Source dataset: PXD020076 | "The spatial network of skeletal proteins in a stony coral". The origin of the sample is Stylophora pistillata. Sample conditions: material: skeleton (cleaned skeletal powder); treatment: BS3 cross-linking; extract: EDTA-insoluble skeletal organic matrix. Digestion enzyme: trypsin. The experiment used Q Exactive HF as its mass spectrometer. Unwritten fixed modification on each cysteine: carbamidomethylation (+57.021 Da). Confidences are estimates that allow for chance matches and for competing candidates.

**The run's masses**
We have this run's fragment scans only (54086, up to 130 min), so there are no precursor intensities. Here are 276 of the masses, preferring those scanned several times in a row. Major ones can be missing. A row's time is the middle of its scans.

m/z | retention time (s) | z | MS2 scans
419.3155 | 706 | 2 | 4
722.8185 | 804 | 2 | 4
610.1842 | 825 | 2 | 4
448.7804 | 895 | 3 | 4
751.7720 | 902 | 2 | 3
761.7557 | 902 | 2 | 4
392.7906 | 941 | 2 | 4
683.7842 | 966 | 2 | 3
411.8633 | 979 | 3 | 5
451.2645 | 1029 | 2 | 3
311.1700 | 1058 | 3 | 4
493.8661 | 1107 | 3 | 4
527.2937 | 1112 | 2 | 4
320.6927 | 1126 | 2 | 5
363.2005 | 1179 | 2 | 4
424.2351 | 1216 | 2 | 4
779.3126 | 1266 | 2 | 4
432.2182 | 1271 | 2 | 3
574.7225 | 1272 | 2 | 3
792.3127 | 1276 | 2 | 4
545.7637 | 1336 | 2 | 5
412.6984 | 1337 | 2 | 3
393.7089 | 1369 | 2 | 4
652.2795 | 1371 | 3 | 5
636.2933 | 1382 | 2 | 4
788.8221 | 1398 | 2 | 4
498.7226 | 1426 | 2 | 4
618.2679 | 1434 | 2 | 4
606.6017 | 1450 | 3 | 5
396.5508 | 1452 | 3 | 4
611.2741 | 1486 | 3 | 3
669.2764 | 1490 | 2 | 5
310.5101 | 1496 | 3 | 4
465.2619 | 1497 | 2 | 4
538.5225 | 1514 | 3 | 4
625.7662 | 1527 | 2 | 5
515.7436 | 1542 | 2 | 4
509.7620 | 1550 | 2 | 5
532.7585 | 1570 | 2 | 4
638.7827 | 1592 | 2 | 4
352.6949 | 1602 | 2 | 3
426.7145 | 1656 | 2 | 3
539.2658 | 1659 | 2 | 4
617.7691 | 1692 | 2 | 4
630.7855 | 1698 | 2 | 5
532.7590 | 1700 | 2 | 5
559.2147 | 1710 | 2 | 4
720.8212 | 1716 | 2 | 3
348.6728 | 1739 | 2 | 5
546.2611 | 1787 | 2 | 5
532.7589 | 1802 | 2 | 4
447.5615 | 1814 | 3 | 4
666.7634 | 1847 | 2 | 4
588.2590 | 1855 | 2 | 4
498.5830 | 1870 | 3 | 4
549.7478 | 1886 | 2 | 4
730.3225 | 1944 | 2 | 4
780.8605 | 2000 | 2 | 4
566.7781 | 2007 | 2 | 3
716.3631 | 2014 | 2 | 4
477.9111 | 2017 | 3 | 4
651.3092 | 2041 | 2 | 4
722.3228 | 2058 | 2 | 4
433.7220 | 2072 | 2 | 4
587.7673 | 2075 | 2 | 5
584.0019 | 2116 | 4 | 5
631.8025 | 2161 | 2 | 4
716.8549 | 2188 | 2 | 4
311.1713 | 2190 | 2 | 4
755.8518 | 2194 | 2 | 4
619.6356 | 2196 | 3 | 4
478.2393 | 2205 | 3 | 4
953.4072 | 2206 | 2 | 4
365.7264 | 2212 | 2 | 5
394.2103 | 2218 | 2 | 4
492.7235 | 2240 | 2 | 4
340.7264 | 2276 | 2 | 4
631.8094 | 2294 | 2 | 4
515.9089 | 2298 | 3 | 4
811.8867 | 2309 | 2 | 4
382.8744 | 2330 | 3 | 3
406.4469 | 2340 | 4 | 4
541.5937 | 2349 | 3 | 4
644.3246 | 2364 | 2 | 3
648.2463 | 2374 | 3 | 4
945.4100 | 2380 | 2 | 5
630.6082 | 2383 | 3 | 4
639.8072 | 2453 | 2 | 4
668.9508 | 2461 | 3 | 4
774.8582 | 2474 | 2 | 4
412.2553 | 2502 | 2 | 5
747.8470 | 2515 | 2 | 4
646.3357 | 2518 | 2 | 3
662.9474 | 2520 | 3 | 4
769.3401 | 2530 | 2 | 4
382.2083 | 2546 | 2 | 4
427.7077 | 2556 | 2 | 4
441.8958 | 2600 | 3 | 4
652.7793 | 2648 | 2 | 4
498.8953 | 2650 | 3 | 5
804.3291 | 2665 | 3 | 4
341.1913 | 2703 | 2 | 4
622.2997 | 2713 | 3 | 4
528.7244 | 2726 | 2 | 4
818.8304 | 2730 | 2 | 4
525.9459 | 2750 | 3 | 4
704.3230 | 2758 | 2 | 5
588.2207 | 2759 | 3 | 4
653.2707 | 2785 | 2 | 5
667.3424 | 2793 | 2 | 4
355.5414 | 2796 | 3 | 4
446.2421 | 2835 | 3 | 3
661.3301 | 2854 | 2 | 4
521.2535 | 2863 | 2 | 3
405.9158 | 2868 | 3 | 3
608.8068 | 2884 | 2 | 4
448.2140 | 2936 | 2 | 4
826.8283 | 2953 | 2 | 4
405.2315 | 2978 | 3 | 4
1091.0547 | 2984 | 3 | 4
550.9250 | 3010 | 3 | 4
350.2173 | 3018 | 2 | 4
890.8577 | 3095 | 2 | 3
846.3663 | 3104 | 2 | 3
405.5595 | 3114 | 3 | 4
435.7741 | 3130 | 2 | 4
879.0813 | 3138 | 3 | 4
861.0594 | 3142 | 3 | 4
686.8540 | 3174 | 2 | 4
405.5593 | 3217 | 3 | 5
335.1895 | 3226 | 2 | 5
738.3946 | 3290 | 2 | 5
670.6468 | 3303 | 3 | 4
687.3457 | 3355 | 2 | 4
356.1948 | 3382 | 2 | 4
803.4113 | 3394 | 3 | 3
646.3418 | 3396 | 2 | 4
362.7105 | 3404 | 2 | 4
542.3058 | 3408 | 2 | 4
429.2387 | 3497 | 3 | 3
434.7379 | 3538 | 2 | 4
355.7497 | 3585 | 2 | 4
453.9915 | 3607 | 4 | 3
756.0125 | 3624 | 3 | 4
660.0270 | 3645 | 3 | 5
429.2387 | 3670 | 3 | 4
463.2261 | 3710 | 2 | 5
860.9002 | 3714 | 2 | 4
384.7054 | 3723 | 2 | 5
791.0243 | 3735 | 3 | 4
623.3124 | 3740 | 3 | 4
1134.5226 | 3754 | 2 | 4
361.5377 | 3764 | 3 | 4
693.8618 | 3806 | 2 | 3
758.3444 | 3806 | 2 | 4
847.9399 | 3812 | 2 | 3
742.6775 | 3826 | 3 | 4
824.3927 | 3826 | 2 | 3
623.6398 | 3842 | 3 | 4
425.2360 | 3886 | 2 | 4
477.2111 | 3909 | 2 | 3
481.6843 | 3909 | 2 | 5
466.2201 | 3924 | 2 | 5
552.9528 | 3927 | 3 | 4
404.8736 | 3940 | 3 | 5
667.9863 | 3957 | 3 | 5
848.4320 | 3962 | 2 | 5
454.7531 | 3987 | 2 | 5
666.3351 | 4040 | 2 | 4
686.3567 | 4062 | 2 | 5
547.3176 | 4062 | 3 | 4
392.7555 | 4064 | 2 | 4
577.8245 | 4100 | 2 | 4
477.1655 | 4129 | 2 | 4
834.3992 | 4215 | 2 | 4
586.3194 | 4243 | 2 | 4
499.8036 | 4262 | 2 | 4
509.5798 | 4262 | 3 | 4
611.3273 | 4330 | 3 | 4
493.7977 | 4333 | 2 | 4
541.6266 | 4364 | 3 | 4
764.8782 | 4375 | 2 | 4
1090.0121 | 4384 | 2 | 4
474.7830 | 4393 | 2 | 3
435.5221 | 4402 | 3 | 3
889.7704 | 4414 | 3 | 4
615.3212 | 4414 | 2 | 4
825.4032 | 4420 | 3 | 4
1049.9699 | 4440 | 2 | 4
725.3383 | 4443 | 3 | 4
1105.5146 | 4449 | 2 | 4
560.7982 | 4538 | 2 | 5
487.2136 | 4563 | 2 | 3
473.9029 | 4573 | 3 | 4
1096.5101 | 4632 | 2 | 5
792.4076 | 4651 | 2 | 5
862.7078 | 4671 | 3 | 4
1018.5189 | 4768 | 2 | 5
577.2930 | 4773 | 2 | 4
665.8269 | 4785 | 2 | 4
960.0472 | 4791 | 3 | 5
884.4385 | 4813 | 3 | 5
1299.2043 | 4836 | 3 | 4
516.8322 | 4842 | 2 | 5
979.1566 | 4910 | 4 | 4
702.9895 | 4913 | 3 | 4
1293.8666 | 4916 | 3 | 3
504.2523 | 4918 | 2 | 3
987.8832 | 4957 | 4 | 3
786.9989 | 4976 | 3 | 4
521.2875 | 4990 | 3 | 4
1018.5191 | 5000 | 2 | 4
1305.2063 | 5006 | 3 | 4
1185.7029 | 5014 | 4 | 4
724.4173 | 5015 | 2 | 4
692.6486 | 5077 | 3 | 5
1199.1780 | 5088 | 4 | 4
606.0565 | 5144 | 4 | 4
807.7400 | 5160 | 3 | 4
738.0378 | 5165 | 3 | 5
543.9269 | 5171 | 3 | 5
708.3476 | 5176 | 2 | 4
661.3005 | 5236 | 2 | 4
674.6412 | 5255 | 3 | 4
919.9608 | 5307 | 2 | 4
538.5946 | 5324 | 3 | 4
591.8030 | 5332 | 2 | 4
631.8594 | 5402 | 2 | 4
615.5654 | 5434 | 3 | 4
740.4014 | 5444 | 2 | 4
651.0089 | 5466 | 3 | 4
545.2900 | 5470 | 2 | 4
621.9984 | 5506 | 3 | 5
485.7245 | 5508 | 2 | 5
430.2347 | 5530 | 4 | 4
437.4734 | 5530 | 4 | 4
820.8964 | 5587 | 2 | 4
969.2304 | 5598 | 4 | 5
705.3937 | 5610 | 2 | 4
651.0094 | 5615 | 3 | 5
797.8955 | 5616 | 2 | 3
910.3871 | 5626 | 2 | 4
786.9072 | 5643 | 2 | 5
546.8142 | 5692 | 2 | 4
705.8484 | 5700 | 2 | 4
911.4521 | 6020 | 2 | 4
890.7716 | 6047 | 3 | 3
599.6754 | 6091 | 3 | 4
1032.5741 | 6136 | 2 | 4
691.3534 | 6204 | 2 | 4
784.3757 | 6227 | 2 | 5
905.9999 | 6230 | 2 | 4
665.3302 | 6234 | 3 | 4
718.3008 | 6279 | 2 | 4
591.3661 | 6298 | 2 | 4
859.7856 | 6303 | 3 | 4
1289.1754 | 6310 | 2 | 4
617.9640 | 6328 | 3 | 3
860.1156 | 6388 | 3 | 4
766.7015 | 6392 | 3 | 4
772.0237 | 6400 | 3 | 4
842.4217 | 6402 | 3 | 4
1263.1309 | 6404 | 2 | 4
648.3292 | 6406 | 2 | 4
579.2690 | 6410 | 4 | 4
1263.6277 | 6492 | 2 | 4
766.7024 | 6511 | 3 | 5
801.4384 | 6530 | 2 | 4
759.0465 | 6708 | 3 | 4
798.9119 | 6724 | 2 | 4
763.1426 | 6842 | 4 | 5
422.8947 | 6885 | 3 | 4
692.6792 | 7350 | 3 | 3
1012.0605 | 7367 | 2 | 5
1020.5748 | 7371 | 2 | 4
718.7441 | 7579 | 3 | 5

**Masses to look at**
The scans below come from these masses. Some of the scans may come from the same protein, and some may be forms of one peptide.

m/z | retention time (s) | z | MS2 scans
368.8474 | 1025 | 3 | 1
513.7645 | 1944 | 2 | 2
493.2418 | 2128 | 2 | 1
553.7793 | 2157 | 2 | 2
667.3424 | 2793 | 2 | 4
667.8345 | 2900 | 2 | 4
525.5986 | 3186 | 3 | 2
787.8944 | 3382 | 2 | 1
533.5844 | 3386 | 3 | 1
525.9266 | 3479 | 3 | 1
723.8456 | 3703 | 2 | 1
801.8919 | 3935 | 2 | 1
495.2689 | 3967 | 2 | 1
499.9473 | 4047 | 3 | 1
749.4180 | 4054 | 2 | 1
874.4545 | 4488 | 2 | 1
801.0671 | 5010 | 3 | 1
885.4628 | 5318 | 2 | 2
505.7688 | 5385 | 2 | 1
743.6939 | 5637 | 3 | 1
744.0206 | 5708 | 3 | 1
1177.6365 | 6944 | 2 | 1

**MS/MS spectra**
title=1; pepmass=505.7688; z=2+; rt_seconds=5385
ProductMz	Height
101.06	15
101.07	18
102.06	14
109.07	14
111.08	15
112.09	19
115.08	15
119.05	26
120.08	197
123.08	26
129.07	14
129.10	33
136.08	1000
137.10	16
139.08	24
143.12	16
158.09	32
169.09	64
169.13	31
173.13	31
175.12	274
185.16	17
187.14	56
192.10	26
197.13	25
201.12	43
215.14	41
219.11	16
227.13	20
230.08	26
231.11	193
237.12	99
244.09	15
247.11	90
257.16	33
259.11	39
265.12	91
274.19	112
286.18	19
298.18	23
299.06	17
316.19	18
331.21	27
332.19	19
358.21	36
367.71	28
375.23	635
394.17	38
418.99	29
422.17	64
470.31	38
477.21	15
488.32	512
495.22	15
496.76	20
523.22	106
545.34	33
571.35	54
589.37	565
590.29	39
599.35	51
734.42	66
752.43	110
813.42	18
First choice: [-17.0265]-QFYTLTVR (prob. 0.99)
Source protein: Protocadherin Fat 4 (FAT4, A0A2B4T2G2)
Peak identities: Y immonium (136.08) | y3 (375.23) | y5 (589.37) | y4 (488.32) | y1 (175.12) | F immonium (120.08) | a2 (231.11) | y2 (274.19) | y6 (752.43) | b4 (523.22) | int(YT-CO) (237.12) | int(YT) (265.12) | int(YT-H2O) (247.11) | y6-H2O (734.42) | b3 (422.17) | int(TL-CO) (187.14) | y5-H2O (571.35) | int(TV) (201.12) | int(TL) (215.14) | b2 (259.11) | a3 (394.17) | y4-H2O (470.31) | y3-NH3 (358.21) | y2-NH3 (257.16) | y1-NH3 (158.09) | int(TV-CO) (173.13) | y6-H2O++ (367.71) | int(TL-H2O) (197.13) | int(TLT-H2O) (298.18) | prec-H2O++ (496.76) | R-NH3 immonium (112.09) | y5-H2O++ (286.18) | int(TLT) (316.19) | Q immonium (101.07) | a4 (495.22)

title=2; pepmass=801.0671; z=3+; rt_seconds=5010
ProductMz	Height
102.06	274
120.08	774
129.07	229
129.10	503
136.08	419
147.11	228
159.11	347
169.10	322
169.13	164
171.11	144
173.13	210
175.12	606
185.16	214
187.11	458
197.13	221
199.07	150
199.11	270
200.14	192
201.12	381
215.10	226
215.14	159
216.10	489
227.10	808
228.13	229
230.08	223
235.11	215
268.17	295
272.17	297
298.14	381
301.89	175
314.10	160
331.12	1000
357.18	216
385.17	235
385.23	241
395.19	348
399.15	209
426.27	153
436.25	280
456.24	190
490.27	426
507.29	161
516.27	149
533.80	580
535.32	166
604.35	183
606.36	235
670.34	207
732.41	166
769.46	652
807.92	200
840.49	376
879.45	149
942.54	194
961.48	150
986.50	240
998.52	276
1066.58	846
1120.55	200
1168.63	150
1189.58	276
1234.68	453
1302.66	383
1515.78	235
First choice: TNDVDVEINVIDINDNKPVM[+15.9949]K (prob. 0.99)
Source protein: Protocadherin Fat 4 (FAT4, A0A2B4T2G2)
Peak identities: b3 (331.12) | y1-H2O (129.10) | b2 (216.10) | y4 (490.27) | y11 (1302.66) | y10 (1189.58) | E immonium (102.06) | y17++ (986.50) | y13 (1515.78) | y1 (147.11) | int(EIN) (357.18) | int(VEIN) (456.24) | y6 (732.41) | b3-NH3 (314.10) | y4-CH4SO (426.27) | y8 (961.48) | b2-NH3 (199.07) | y15++ (879.45)

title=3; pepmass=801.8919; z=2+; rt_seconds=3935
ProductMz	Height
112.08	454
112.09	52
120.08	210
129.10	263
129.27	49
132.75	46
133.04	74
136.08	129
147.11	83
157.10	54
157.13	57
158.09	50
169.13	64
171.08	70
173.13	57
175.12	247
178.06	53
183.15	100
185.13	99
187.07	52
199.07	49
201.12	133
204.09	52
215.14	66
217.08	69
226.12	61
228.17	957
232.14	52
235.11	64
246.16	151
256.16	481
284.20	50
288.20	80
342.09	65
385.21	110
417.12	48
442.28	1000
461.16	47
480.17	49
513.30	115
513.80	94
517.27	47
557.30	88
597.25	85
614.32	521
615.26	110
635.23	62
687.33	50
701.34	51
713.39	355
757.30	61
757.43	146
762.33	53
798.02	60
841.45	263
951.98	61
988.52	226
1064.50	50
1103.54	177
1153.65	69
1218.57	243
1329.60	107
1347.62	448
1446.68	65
First choice: K[+27.9949]VEDDFQVGDPVAR (prob. 0.85); else [+27.9949]-KVEDDFQVGDPVAR (prob. 0.05)
Positional isomers that this scan does not fully resolve.
Source protein: Protocadherin Fat 4 (FAT4, A0A2B4T2G2)
Peak identities (top candidate): y4 (442.28) | a2 (228.17) | y6 (614.32) | b2 (256.16) | y12 (1347.62) | y7 (713.39) | a1 (129.10) | y8 (841.45) | y1 (175.12) | y11 (1218.57) | y9 (988.52) | F immonium (120.08) | y10 (1103.54) | y2 (246.16) | b5 (615.26) | b3 (385.21) | y12-H2O (1329.60) | y5 (557.30) | b5-H2O (597.25) | y13 (1446.68) | int(VG) (157.10) | b6 (762.33) | R-NH3 immonium (112.09) | y1-NH3 (158.09)

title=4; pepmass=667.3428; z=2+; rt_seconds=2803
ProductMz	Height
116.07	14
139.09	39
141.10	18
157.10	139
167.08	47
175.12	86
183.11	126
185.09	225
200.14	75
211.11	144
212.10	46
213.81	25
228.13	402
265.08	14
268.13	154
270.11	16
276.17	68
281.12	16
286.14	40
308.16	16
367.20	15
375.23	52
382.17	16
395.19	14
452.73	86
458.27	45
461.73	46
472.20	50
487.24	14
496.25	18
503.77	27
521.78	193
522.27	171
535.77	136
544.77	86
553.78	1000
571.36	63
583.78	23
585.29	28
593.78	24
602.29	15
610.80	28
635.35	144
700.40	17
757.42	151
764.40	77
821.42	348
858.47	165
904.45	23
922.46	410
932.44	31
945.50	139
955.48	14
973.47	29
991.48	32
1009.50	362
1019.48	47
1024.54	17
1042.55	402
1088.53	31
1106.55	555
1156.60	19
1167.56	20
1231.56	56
First choice: INPSTGEIM[+15.9949]VTR (prob. 0.99)
Source protein: Protocadherin Fat 4 (FAT4, A0A2B4T2G2)
Peak identities: y10++ (553.78) | y10 (1106.55) | y8 (922.46) | y10-CH4SO (1042.55) | b2 (228.13) | y9 (1009.50) | y7 (821.42) | int(PS) (185.09) | y10-CH4SO++ (521.78) | y4 (522.27) | y8-CH4SO (858.47) | int(PST-H2O) (268.13) | y7-CH4SO (757.42) | y5 (635.35) | b2-NH3 (211.11) | y9-CH4SO (945.50) | int(PS-CO) (157.10) | y8-H2O++ (452.73) | y10-H2O++ (544.77) | y1 (175.12) | y6 (764.40) | a2 (200.14) | y2 (276.17) | y5-CH4SO (571.36) | y3 (375.23) | int(PSTGE) (472.20) | int(PS-H2O) (167.08) | int(NP) (212.10) | y8++ (461.73) | y4-CH4SO (458.27) | int(PST) (286.14) | y9-H2O (991.48) | y10-H2O (1088.53) | int(PSTGEI) (585.29) | y11++ (610.80) | y8-H2O (904.45) | y11-CH4SO (1156.60) | y6-CH4SO (700.40) | b3-NH3 (308.16) | y11-NH3++ (602.29) | b4-NH3 (395.19)

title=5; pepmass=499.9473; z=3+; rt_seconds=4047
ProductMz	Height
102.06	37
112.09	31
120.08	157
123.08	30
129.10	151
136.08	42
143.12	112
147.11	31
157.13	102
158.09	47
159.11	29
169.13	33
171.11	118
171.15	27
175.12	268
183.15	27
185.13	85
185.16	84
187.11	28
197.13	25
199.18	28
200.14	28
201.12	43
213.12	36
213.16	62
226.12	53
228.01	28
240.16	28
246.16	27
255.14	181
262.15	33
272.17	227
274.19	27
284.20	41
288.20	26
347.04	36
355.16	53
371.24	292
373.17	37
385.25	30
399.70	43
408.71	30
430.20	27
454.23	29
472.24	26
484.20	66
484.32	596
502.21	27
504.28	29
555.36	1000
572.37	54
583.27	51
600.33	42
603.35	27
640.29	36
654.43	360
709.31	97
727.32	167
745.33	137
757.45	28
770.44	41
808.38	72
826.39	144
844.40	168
First choice: EDKEVGSVVAIVPR (prob. 0.99)
Source protein: Protocadherin Fat 4 (FAT4, A0A2B4T2G2)
Peak identities: y5 (555.36) | y4 (484.32) | y6 (654.43) | y3 (371.24) | y1 (175.12) | y2 (272.17) | y2-NH3 (255.14) | b8 (844.40) | b7-H2O (727.32) | b8-H2O (826.39) | b7 (745.33) | int(VA) (171.11) | int(VA-CO) (143.12) | int(AI-CO) (157.13) | int(AI) (185.13) | int(IV-CO) (185.16) | b4-H2O (484.20) | int(IV) (213.16) | b3-H2O (355.16) | b5-H2O (583.27) | y1-NH3 (158.09) | int(VAI) (284.20) | a1 (102.06) | b3 (373.17) | b6-H2O (640.29) | int(VP-CO) (169.13) | R-NH3 immonium (112.09) | int(SV-CO) (159.11) | int(SV) (187.11) | b4 (502.21) | b9++ (472.24) | int(VP) (197.13)

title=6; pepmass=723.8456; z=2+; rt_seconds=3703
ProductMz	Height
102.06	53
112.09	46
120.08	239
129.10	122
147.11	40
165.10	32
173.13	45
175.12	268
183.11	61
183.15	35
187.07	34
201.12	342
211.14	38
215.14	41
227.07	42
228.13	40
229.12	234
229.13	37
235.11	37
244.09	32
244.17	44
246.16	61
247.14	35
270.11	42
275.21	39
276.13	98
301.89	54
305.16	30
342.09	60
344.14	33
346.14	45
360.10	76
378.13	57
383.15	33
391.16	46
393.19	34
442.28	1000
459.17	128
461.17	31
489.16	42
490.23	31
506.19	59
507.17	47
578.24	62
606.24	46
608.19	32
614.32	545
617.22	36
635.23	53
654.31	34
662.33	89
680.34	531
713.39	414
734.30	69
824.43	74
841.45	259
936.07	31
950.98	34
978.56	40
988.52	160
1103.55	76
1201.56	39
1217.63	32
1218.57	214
Relative to scan 3, this peptide measures about 156.09 Da lighter. Shared peaks include that scan's y2, y4, y6, y7, y8, y9, y10 and y11. Shifted by that mass: that scan's b3 to 229.12 (b2 here), b5 to 459.17 (b4 here), b6 to 606.24 (b5 here).
First choice: VEDDFQVGDPVAR (prob. 0.99)
Source protein: Protocadherin Fat 4 (FAT4, A0A2B4T2G2)
Peak identities: y4 (442.28) | y6 (614.32) | y7 (713.39) | a2 (201.12) | y1 (175.12) | y8 (841.45) | F immonium (120.08) | b2 (229.12) | y11 (1218.57) | y9 (988.52) | b4 (459.17) | int(FQ) (276.13) | int(EDD) (360.10) | y10 (1103.55) | y8-NH3 (824.43) | b6 (734.30) | a5 (578.24) | y2 (246.16) | int(EDD-H2O) (342.09) | int(DDFQ) (506.19) | int(DDF) (378.13) | E immonium (102.06) | int(EDDF) (507.17) | b5 (606.24) | int(DFQ) (391.16) | R-NH3 immonium (112.09) | int(GDP) (270.11) | int(QV) (228.13) | y2-NH3 (229.13) | b3 (344.14) | int(DFQV) (490.23)

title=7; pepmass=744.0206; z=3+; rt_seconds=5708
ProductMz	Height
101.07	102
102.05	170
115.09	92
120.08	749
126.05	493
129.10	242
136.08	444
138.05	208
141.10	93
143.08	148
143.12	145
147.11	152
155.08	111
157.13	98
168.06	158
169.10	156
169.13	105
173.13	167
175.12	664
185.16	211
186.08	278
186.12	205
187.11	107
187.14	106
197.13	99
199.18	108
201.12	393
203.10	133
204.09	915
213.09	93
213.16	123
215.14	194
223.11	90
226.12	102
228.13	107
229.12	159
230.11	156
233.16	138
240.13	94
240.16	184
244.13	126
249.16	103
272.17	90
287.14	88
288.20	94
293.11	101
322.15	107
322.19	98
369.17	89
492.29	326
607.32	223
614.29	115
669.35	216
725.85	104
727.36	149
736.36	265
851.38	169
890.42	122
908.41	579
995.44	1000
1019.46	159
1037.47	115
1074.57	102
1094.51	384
First choice: AATSEALTYEVVSGN[+0.9840]EDGLFR (prob. 0.99)
Source protein: Protocadherin Fat 4 (FAT4, A0A2B4T2G2)
Peak identities: y9 (995.44) | F immonium (120.08) | y1 (175.12) | y8 (908.41) | Y immonium (136.08) | int(EV-CO) (201.12) | y10 (1094.51) | y4 (492.29) | y6 (736.36) | y5 (607.32) | int(LT) (215.14) | E immonium (102.05) | y7 (851.38) | int(EV) (229.12) | b10-H2O (1019.46) | int(VS-H2O) (169.10) | b8-H2O (727.36) | b2 (143.08) | b3 (244.13) | b9-H2O (890.42) | b10 (1037.47) | int(VS) (187.11) | int(LT-CO) (187.14) | b3-H2O (226.12) | int(YE) (293.11) | int(LT-H2O) (197.13) | y2 (322.19) | a2 (115.09)

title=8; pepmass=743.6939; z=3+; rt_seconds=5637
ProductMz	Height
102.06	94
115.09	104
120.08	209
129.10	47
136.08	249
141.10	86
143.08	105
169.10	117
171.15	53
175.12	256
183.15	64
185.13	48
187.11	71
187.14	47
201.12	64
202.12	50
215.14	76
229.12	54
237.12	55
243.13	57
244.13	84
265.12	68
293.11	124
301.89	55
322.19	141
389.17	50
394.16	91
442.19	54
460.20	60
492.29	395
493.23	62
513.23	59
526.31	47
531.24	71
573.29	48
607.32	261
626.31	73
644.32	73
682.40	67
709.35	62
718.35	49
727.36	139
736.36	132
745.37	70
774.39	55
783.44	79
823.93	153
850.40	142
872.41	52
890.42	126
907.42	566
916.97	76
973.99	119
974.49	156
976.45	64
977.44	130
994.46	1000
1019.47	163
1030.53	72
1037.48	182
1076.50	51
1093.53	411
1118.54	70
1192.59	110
Relative to scan 7, this peptide measures about 0.98 Da lighter. Shared peaks include that scan's b2, b3, b10, y1, y2, y4, y5 and y6. Moved by the same mass: that scan's y7 to 850.40, y8 to 907.42, y9 to 994.46, y10 to 1093.53.
First choice: AATSEALTYEVVSGNEDGLFR (prob. 0.99)
Source protein: Protocadherin Fat 4 (FAT4, A0A2B4T2G2)
Peak identities: y9 (994.46) | y8 (907.42) | y10 (1093.53) | y4 (492.29) | y5 (607.32) | y1 (175.12) | Y immonium (136.08) | F immonium (120.08) | b10 (1037.48) | b10-H2O (1019.47) | y7 (850.40) | y2 (322.19) | b8-H2O (727.36) | y6 (736.36) | y9-NH3 (977.44) | b9-H2O (890.42) | int(YE) (293.11) | int(VS-H2O) (169.10) | y11 (1192.59) | b2 (143.08) | a2 (115.09) | E immonium (102.06) | int(TYE) (394.16) | b3 (244.13) | int(LT) (215.14) | b7-H2O (626.31) | b7 (644.32) | b6 (531.24) | int(VS) (187.11) | b8 (745.37) | b11-H2O (1118.54) | int(TY) (265.12) | y9-H2O (976.45) | int(EV-CO) (201.12) | int(TYEV) (493.23) | b5 (460.20) | b6-H2O (513.23) | int(TY-CO) (237.12) | int(EV) (229.12) | b5-H2O (442.19) | y10-NH3 (1076.50) | int(ATSE) (389.17) | y6-H2O (718.35) | int(AL) (185.13) | int(LT-CO) (187.14)

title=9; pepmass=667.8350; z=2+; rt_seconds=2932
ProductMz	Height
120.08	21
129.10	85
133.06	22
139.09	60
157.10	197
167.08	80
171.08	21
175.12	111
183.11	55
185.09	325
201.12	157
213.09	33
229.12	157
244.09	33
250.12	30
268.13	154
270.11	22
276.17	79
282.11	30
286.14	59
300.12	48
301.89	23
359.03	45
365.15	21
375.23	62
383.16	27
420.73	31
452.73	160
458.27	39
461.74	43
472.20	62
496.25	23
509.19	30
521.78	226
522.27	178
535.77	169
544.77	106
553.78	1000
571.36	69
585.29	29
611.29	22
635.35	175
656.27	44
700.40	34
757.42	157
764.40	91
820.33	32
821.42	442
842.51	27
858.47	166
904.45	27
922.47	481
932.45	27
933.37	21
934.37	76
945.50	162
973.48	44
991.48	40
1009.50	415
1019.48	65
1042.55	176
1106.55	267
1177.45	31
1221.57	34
Against scan 4, the neutral mass is about 0.98 Da heavier. Shared peaks include that scan's y5, y6, y7, y8, y8++, y9, y10 and y10++. Moved by the same mass, divided by the ion's charge: scan 4's b2 to 229.12, y11++ to 611.29.
First choice: IN[+0.9840]PSTGEIM[+15.9949]VTR (prob. 0.99)
Source protein: Protocadherin Fat 4 (FAT4, A0A2B4T2G2)
Peak identities: y10++ (553.78) | y8 (922.47) | y7 (821.42) | y9 (1009.50) | int(PS) (185.09) | y10 (1106.55) | y10-CH4SO++ (521.78) | int(PS-CO) (157.10) | y4 (522.27) | y10-CH4SO (1042.55) | y5 (635.35) | y8-CH4SO (858.47) | y9-CH4SO (945.50) | y8-H2O++ (452.73) | b2 (229.12) | a2 (201.12) | y7-CH4SO (757.42) | int(PST-H2O) (268.13) | y1 (175.12) | y10-H2O++ (544.77) | y6 (764.40) | int(PS-H2O) (167.08) | y2 (276.17) | y5-CH4SO (571.36) | int(PSTGE) (472.20) | y3 (375.23) | int(PST) (286.14) | int(N[+0.9840]PS) (300.12) | y8++ (461.74) | y9-H2O (991.48) | y4-CH4SO (458.27) | y11 (1221.57) | y6-CH4SO (700.40) | int(N[+0.9840]P) (213.09) | int(N[+0.9840]PS-H2O) (282.11) | int(PSTGEI) (585.29) | y8-H2O (904.45) | b5-H2O (496.25) | y11++ (611.29)

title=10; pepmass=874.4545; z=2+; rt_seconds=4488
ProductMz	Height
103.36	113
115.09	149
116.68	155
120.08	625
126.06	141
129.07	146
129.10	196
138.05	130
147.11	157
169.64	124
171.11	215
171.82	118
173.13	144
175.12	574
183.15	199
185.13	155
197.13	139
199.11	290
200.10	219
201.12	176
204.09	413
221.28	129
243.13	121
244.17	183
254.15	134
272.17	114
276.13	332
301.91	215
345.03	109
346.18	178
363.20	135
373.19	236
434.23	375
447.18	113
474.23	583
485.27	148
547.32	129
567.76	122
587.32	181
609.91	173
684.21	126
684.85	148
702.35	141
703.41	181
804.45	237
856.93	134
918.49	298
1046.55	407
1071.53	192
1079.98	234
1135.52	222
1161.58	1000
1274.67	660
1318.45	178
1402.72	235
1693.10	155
First choice: TPFQIDQNTGVITASR (prob. 0.99)
Source protein: Protocadherin Fat 4 (FAT4, A0A2B4T2G2)
Peak identities: y11 (1161.58) | y12 (1274.67) | F immonium (120.08) | b4 (474.23) | y1 (175.12) | y10 (1046.55) | y4 (434.23) | int(FQ) (276.13) | y9 (918.49) | b2 (199.11) | y8 (804.45) | int(PFQ) (373.19) | y13 (1402.72) | a2 (171.11) | b5 (587.32) | y7 (703.41) | b3 (346.18) | b6 (702.35) | y5 (547.32)

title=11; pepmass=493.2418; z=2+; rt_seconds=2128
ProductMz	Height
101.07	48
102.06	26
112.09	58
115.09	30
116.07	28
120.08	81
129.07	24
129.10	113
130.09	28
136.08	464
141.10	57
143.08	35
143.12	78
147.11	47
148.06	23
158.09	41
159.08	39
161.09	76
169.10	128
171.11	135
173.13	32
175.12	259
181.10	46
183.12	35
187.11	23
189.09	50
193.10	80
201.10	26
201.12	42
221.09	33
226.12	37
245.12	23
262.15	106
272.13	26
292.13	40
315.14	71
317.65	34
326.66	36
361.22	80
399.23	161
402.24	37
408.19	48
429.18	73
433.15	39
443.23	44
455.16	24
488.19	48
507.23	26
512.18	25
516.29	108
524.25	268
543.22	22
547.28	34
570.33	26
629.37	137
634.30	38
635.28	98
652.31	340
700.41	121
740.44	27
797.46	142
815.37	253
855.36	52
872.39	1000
First choice: IGYQM[+31.9898]VSR (prob. 0.90)
Source protein: Protocadherin Fat 4 (FAT4, A0A2B4T2G2)
Peak identities: y7 (872.39) | Y immonium (136.08) | y5 (652.31) | y4 (524.25) | y1 (175.12) | y6 (815.37) | b2 (171.11) | int(VS-H2O) (169.10) | y2 (262.15) | y5-NH3 (635.28) | y3 (361.22) | int(GY-CO) (193.10) | a2 (143.12) | R-NH3 immonium (112.09) | y7-NH3 (855.36) | y6++ (408.19) | Q immonium (101.07) | y1-NH3 (158.09) | int(YQ) (292.13) | y5-H2O (634.30) | y5++ (326.66) | y5-H2O++ (317.65) | int(GY) (221.09) | int(GYQM[+31.9898]) (512.18) | int(YQM[+31.9898]) (455.16) | int(VS) (187.11) | y2-NH3 (245.12)

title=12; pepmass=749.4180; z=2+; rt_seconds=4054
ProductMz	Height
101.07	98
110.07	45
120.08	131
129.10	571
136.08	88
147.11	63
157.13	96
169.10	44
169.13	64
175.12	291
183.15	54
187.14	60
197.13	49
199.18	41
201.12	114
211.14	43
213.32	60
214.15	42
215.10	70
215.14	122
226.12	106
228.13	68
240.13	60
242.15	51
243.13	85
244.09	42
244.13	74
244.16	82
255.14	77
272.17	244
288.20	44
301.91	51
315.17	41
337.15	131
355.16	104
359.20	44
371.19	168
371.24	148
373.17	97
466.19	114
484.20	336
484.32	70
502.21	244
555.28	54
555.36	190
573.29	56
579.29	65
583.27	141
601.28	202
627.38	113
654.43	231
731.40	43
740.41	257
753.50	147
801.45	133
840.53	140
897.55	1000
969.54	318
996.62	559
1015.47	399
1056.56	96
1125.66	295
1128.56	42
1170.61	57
Same neutral mass as scan 5, at another charge and at about the same time. Recurring here: that scan's b3, b4, y1, y2, y3, y4, y5 and y6.
First choice: EDKEVGSVVAIVPR (prob. 0.99)
Source protein: Protocadherin Fat 4 (FAT4, A0A2B4T2G2)
Peak identities: y9 (897.55) | y10 (996.62) | b4-H2O (484.20) | y11 (1125.66) | y1 (175.12) | prec-H2O++ (740.41) | y2 (272.17) | b4 (502.21) | y6 (654.43) | b5 (601.28) | y5 (555.36) | y3 (371.24) | y7 (753.50) | b5-H2O (583.27) | y8 (840.53) | y12++ (627.38) | b3-H2O (355.16) | b3 (373.17) | y2-NH3 (255.14) | int(DK) (244.13) | y4 (484.32) | int(VP-CO) (169.13) | a5 (573.29) | int(VP) (197.13)

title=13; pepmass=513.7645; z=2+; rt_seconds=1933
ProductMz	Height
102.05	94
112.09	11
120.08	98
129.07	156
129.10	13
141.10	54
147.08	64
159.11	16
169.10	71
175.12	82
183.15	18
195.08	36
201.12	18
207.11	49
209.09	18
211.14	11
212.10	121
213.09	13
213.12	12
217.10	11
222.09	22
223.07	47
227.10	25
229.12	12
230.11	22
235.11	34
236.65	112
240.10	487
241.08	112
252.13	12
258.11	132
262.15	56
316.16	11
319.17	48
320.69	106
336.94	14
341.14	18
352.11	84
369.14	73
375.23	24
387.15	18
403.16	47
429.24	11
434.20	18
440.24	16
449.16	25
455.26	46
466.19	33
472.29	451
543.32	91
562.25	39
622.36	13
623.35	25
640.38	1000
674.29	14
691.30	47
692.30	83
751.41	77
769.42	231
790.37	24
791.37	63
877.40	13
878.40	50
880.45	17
First choice: EQEPAPLSR (prob. 0.99)
Source protein: Protocadherin Fat 4 (FAT4, A0A2B4T2G2)
Peak identities: y6 (640.38) | b2-H2O (240.10) | y4 (472.29) | y7 (769.42) | b2 (258.11) | y4++ (236.65) | b2-NH3 (241.08) | y6++ (320.69) | a1 (102.05) | y5 (543.32) | y1 (175.12) | y7-H2O (751.41) | b3-H2O (369.14) | int(PA) (169.10) | y2 (262.15) | int(PA-CO) (141.10) | y4-NH3 (455.26) | b4-H2O (466.19) | int(EP) (227.10) | y6-NH3 (623.35) | y3 (375.23) | a2 (230.11) | int(PL-CO) (183.15) | b3 (387.15) | int(EP-H2O) (209.09) | int(LS) (201.12) | y8-NH3 (880.45) | y8-H2O++ (440.24) | y6-H2O (622.36) | int(PL) (211.14) | R-NH3 immonium (112.09)
Likely co-fragmented peptide: FSVEQDSGR (2+), giving b2 (235.11) | y3 (319.17) | y4 (434.20) | y5 (562.25) | y6 (691.30) | y7 (790.37) | y8 (877.40)

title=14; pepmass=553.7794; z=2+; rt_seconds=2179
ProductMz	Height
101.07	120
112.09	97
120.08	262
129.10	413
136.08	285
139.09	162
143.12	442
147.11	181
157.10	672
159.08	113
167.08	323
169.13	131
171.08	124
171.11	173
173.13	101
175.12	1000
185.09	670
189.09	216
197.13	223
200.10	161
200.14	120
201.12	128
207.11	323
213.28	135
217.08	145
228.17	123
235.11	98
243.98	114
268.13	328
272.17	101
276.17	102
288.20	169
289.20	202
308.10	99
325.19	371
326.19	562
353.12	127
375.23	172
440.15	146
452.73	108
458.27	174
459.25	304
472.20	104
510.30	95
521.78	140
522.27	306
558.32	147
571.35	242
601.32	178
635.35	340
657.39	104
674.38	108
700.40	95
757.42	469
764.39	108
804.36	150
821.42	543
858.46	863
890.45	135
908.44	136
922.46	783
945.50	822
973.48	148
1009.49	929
Relative to scan 4, this peptide measures about 227.13 Da lighter. The peaks in common include that scan's y2, y3, y4, y5, y6, y7, y8 and y9.
First choice: PSTGEIM[+15.9949]VTR (prob. 0.99)
Source protein: Protocadherin Fat 4 (FAT4, A0A2B4T2G2)
Peak identities: y1 (175.12) | y9 (1009.49) | y8-CH4SO (858.46) | y9-CH4SO (945.50) | y8 (922.46) | a2 (157.10) | b2 (185.09) | y7 (821.42) | y7-CH4SO (757.42) | y5 (635.35) | b3-H2O (268.13) | b2-H2O (167.08) | y4 (522.27) | y5-CH4SO (571.35) | y4-CH4SO (458.27) | y3 (375.23) | prec-CH4SO++ (521.78) | y6 (764.39) | y8-H2O++ (452.73) | b5 (472.20) | y2 (276.17) | R-NH3 immonium (112.09) | y6-CH4SO (700.40)

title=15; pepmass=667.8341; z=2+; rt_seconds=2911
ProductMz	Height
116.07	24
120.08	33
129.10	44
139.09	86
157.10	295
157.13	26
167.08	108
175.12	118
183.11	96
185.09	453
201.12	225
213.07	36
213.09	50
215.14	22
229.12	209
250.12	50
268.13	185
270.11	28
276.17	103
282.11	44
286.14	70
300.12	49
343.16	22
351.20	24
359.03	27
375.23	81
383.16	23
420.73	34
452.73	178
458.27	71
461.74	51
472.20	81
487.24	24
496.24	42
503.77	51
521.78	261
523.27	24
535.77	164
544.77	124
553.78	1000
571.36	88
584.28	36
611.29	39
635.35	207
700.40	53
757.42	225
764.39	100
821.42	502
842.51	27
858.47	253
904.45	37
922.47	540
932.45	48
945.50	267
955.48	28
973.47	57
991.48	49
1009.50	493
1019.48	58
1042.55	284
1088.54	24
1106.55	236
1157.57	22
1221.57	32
Same precursor as scan 9 and at about the same time. Shared peaks include that scan's y7, y8, y8++, y9, y10, y10++, y11 and y11++.
First choice: IN[+0.9840]PSTGEIM[+15.9949]VTR (prob. 0.99)
Source protein: Protocadherin Fat 4 (FAT4, A0A2B4T2G2)
Peak identities: y10++ (553.78) | y8 (922.47) | y7 (821.42) | y9 (1009.50) | int(PS) (185.09) | int(PS-CO) (157.10) | y10-CH4SO (1042.55) | y9-CH4SO (945.50) | y10-CH4SO++ (521.78) | y8-CH4SO (858.47) | y10 (1106.55) | a2 (201.12) | y7-CH4SO (757.42) | b2 (229.12) | y5 (635.35) | int(PST-H2O) (268.13) | y8-H2O++ (452.73) | y10-H2O++ (544.77) | y1 (175.12) | int(PS-H2O) (167.08) | y2 (276.17) | y6 (764.39) | y5-CH4SO (571.36) | int(PSTGE) (472.20) | y3 (375.23) | y4-CH4SO (458.27) | int(PST) (286.14) | y6-CH4SO (700.40) | y8++ (461.74) | int(N[+0.9840]P) (213.09) | y9-H2O (991.48) | int(N[+0.9840]PS) (300.12) | int(N[+0.9840]PS-H2O) (282.11) | b5-H2O (496.24) | y11++ (611.29) | y8-H2O (904.45) | y11 (1221.57) | y10-H2O (1088.54) | int(PSTG) (343.16) | y11-CH4SO (1157.57)

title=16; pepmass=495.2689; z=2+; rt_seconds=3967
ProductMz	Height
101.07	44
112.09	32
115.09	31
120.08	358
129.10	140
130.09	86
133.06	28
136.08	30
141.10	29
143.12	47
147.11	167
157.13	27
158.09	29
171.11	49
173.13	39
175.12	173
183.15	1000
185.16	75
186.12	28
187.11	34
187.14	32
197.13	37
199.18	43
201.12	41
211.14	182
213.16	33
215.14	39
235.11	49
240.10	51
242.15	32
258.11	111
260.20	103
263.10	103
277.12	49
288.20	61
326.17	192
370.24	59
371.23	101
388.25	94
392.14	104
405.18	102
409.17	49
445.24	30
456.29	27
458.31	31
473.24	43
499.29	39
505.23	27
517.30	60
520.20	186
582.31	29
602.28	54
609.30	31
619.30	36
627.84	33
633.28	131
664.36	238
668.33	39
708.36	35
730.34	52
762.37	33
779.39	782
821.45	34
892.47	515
First choice: PLDFEQIK (prob. 0.99)
Source protein: Protocadherin Fat 4 (FAT4, A0A2B4T2G2)
Peak identities: a2 (183.15) | y6 (779.39) | y7 (892.47) | F immonium (120.08) | y5 (664.36) | b3 (326.17) | int(DFEQ) (520.20) | b2 (211.14) | y1 (147.11) | y1-H2O (129.10) | int(EQ) (258.11) | int(DFE) (392.14) | y2 (260.20) | int(DF) (263.10) | int(FEQ) (405.18) | y3-NH3 (371.23) | y3 (388.25) | y1-NH3 (130.09) | y4 (517.30) | y3-H2O (370.24) | b5 (602.28) | b6 (730.34) | int(EQ-H2O) (240.10) | int(DF-CO) (235.11) | int(FE) (277.12) | Q immonium (101.07) | b4 (473.24) | y4-H2O (499.29) | y6-NH3 (762.37) | int(QI) (242.15) | a4 (445.24) | int(LDFE) (505.23)

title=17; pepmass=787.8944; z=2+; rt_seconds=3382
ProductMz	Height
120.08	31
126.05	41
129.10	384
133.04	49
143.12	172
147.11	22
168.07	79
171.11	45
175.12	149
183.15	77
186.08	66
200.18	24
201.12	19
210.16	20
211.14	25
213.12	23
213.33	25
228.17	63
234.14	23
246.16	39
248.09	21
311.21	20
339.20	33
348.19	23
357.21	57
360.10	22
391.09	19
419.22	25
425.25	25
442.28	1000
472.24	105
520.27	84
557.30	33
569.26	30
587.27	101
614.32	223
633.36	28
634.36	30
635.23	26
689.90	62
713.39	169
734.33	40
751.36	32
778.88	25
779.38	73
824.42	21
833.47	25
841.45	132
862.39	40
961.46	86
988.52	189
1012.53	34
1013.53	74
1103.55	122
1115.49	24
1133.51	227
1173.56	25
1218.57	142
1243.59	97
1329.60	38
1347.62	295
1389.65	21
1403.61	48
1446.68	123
Compared with scan 3, the neutral mass is about 27.99 Da lighter. Shared peaks include scan 3's y6, y7, y8, y9, y10, y11, y12 and y13. Moved by the same mass: that scan's b2 to 228.17, b3 to 357.21, b5 to 587.27, b6 to 734.33.
First choice: KVEDDFQVGDPVAR (prob. 0.99)
Source protein: Protocadherin Fat 4 (FAT4, A0A2B4T2G2)
Peak identities: y4 (442.28) | y12 (1347.62) | b10 (1133.51) | y6 (614.32) | y9 (988.52) | int(VA-CO) (143.12) | y7 (713.39) | y1 (175.12) | y11 (1218.57) | y8 (841.45) | y13 (1446.68) | y10 (1103.55) | b4 (472.24) | b5 (587.27) | b8 (961.46) | prec-NH3++ (779.38) | b2 (228.17) | b3 (357.21) | int(VA) (171.11) | b7 (862.39) | b6 (734.33) | y2 (246.16) | y12-H2O (1329.60) | b3-H2O (339.20) | y5 (557.30) | F immonium (120.08) | b5-H2O (569.26) | b2-NH3 (211.14) | y4-NH3 (425.25) | prec-H2O++ (778.88) | b10-H2O (1115.49) | a2 (200.18) | int(EDD) (360.10) | y8-NH3 (824.42) | b2-H2O (210.16)

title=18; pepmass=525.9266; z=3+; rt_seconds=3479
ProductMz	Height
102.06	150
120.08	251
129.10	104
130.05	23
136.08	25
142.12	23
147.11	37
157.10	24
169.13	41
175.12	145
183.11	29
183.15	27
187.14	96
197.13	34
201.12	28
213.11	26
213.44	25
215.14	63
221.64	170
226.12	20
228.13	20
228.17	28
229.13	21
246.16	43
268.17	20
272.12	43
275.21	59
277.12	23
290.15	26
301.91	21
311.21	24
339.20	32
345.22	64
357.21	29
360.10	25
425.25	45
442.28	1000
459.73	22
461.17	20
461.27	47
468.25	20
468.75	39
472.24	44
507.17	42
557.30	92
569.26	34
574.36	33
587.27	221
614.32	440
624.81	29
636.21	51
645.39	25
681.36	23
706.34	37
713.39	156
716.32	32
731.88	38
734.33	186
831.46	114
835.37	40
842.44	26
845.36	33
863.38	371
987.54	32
Against scan 17, the neutral mass is about 0.98 Da heavier. The peaks in common include scan 17's b5, b6, y1, y2, y4, y5, y6 and y7. Shifted by that mass: that scan's b7 to 863.38, y8 to 842.44.
First choice: KVEDDFQ[+0.9840]VGDPVAR (prob. 0.99)
Source protein: Protocadherin Fat 4 (FAT4, A0A2B4T2G2)
Peak identities: y4 (442.28) | y6 (614.32) | b7 (863.38) | F immonium (120.08) | b5 (587.27) | b6 (734.33) | y4++ (221.64) | y7 (713.39) | E immonium (102.06) | y1 (175.12) | int(VG-CO) (129.10) | y5 (557.30) | y3 (345.22) | y4-NH3 (425.25) | b4 (472.24) | y2 (246.16) | int(VGD) (272.12) | int(EDDF) (507.17) | int(PV-CO) (169.13) | a6 (706.34) | int(PV) (197.13) | b5-H2O (569.26) | b7-H2O (845.36) | b3-H2O (339.20) | b6-H2O (716.32) | b3 (357.21) | b2 (228.17) | y8 (842.44) | int(EDD) (360.10) | int(VG) (157.10) | int(FQ[+0.9840]) (277.12) | y2-NH3 (229.13) | int(PVA) (268.17)

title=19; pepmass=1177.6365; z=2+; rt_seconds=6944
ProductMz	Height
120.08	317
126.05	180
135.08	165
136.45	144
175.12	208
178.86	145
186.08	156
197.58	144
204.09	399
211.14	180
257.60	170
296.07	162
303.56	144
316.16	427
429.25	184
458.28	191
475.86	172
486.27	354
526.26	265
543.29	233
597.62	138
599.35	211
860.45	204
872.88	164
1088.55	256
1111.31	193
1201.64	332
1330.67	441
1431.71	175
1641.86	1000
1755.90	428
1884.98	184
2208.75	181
First choice: no reliable match

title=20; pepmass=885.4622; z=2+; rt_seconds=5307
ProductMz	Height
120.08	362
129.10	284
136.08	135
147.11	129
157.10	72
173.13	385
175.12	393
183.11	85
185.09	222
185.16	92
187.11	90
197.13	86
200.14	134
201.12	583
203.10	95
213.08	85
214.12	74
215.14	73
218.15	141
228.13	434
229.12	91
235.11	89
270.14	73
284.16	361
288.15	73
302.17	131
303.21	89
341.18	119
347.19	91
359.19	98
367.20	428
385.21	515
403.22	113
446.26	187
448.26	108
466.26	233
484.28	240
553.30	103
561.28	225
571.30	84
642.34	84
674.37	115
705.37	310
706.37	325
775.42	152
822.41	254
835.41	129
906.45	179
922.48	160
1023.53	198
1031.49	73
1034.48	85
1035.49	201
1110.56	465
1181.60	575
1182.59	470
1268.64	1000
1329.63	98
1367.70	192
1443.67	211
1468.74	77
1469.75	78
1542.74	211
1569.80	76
First choice: SLTTVSASTFTLDVEAK (prob. 0.99)
Source protein: Protocadherin Fat 4 (FAT4, A0A2B4T2G2)
Peak identities: y12 (1268.64) | b2 (201.12) | y11 (1181.60) | b4-H2O (385.21) | y10 (1110.56) | a2 (173.13) | F immonium (120.08) | b3-H2O (284.16) | y1-H2O (129.10) | b5-H2O (484.28) | y5 (561.28) | int(TT-H2O) (185.09) | y9 (1023.53) | y13 (1367.70) | y4 (446.26) | y8 (922.48) | y7 (775.42) | y2 (218.15) | y2-H2O (200.14) | b3 (302.17) | y1 (147.11) | y6 (674.37) | b4 (403.22) | int(TVSA) (359.19) | int(TT) (203.10) | y3 (347.19) | int(LD) (229.12) | int(VS) (187.11) | int(LT-H2O) (197.13) | b2-H2O (183.11) | b7-H2O (642.34) | b6-H2O (571.30) | y14 M+1 (1469.75) | y14 (1468.74) | y15 (1569.80) | int(TVS-H2O) (270.14) | int(TVS) (288.15) | int(LT) (215.14)

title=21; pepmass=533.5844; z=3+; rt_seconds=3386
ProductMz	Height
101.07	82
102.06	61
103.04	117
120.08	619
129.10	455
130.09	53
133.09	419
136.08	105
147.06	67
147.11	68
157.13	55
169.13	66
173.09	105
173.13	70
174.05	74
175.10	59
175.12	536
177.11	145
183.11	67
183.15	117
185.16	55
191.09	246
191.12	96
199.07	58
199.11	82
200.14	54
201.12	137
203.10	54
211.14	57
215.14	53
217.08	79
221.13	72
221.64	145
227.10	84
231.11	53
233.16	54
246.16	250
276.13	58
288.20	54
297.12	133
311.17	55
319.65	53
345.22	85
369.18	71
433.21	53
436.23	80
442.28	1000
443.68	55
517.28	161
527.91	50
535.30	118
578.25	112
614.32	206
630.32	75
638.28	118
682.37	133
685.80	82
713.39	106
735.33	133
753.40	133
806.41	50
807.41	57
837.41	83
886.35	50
Relative to scan 17, the neutral mass is about 23.96 Da heavier. Recurring here: scan 17's y1, y2, y4, y6 and y7. Moved by the same mass: scan 17's b7 to 886.35.
First choice: KVEDDFQVGDPVAR plus an aluminium ion in place of three protons (+23.958 Da), site not determined (prob. 0.90)
Source protein: Protocadherin Fat 4 (FAT4, A0A2B4T2G2)
Peak identities: y4 (442.28) | F immonium (120.08) | y1 (175.12) | y2 (246.16) | b3++ (191.09) | y6 (614.32) | y4++ (221.64) | y7 (713.39) | y3 (345.22) | Q immonium (101.07) | int(VGDP) (369.18) | int(FQ) (276.13) | b2-NH3 (211.14) | b7++ (443.68) | prec-NH3+++ (527.91) | b7 (886.35)

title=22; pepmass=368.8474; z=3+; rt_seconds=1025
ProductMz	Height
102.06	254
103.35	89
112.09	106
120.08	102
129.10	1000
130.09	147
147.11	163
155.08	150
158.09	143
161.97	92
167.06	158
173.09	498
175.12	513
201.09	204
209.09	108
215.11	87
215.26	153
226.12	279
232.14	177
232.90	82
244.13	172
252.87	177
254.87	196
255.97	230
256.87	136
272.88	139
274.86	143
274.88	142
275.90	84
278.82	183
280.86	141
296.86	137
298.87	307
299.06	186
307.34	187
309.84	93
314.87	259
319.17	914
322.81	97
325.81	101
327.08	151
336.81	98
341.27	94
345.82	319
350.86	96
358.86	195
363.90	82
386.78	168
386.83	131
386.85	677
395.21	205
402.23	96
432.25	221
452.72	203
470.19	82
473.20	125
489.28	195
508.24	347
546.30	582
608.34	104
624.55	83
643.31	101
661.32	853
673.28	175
First choice: AEDKDGGLSGR (prob. 0.99)
Source protein: Protocadherin Fat 4 (FAT4, A0A2B4T2G2)
Peak identities: y3 (319.17) | y7 (661.32) | y6 (546.30) | y1 (175.12) | a2 (173.09) | y10-H2O++ (508.24) | E immonium (102.06) | y4 (432.25) | y8++ (395.21) | b2 (201.09) | y9++ (452.72) | y5 (489.28) | y2 (232.14) | b7 (673.28) | y1-NH3 (158.09) | R-NH3 immonium (112.09) | y7-H2O (643.31) | y2-NH3 (215.11)

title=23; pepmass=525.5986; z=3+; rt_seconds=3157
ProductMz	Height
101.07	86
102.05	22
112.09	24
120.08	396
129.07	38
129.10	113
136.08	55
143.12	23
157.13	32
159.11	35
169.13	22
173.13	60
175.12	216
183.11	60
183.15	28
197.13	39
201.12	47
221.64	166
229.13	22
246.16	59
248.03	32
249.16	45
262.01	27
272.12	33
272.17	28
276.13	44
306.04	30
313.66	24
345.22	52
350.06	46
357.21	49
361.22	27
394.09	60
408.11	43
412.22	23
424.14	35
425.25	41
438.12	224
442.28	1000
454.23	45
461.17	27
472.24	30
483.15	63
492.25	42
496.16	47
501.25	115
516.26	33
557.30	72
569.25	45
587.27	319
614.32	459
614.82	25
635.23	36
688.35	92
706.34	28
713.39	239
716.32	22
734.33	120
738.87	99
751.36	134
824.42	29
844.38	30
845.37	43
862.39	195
Same neutral mass as scan 17, in a different charge state, but 4 min earlier. Shared peaks include that scan's b6, b7, y1, y2, y4, y5, y6 and y7.
First choice: KVEDDFQVGDPVAR (prob. 0.99)
Source protein: Protocadherin Fat 4 (FAT4, A0A2B4T2G2)
Peak identities: y4 (442.28) | y6 (614.32) | F immonium (120.08) | b5 (587.27) | y7 (713.39) | y1 (175.12) | b7 (862.39) | y4++ (221.64) | b6 (734.33) | Q immonium (101.07) | y5 (557.30) | y2 (246.16) | y3 (345.22) | b3 (357.21) | b5-H2O (569.25) | b4-H2O (454.23) | int(FQ) (276.13) | b7-NH3 (845.37) | y4-NH3 (425.25) | int(PV) (197.13) | int(VGD) (272.12) | b7-H2O (844.38) | b4 (472.24) | y8-NH3 (824.42) | a6 (706.34) | R-NH3 immonium (112.09) | y8-H2O++ (412.22) | E immonium (102.05) | b6-H2O (716.32) | int(PV-CO) (169.13) | y2-NH3 (229.13)

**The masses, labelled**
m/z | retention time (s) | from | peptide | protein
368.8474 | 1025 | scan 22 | AEDKDGGLSGR | FAT4
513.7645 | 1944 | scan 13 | EQEPAPLSR | FAT4
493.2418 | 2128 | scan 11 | IGYQM[+31.9898]VSR | FAT4
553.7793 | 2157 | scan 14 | PSTGEIM[+15.9949]VTR | FAT4
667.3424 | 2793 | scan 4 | INPSTGEIM[+15.9949]VTR | FAT4
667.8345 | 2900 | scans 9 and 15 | IN[+0.9840]PSTGEIM[+15.9949]VTR | FAT4
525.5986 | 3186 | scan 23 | KVEDDFQVGDPVAR | FAT4
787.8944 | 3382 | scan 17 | KVEDDFQVGDPVAR | FAT4
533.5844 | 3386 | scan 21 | KVEDDFQVGDPVAR + an aluminium ion in place of three protons (+23.958 Da) (site open) | FAT4
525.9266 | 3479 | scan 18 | KVEDDFQ[+0.9840]VGDPVAR | FAT4
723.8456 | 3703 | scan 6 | VEDDFQVGDPVAR | FAT4
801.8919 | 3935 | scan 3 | K[+27.9949]VEDDFQVGDPVAR (site uncertain) | FAT4
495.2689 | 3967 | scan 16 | PLDFEQIK | FAT4
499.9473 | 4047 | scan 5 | EDKEVGSVVAIVPR | FAT4
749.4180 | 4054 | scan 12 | EDKEVGSVVAIVPR | FAT4
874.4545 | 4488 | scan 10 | TPFQIDQNTGVITASR | FAT4
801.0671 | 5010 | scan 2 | TNDVDVEINVIDINDNKPVM[+15.9949]K | FAT4
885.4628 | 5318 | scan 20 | SLTTVSASTFTLDVEAK | FAT4
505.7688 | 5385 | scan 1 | [-17.0265]-QFYTLTVR | FAT4
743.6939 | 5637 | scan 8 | AATSEALTYEVVSGNEDGLFR | FAT4
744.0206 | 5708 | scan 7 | AATSEALTYEVVSGN[+0.9840]EDGLFR | FAT4
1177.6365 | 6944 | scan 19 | not assigned | -

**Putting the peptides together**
- Scans 1, 2, 3, 4, 5, 6, 7, 8, 9, 10, 11, 12, 13, 14, 15, 16, 17, 18, 20, 21, 22 and 23: 14 peptides of Protocadherin Fat 4 (FAT4, A0A2B4T2G2). These scans cover residues 1141-1156, 1366-1373, 1471-1487, 1537-1569, 1622-1635, 1721-1734, 1771-1808 and 1831-1849 of its 4500 residues.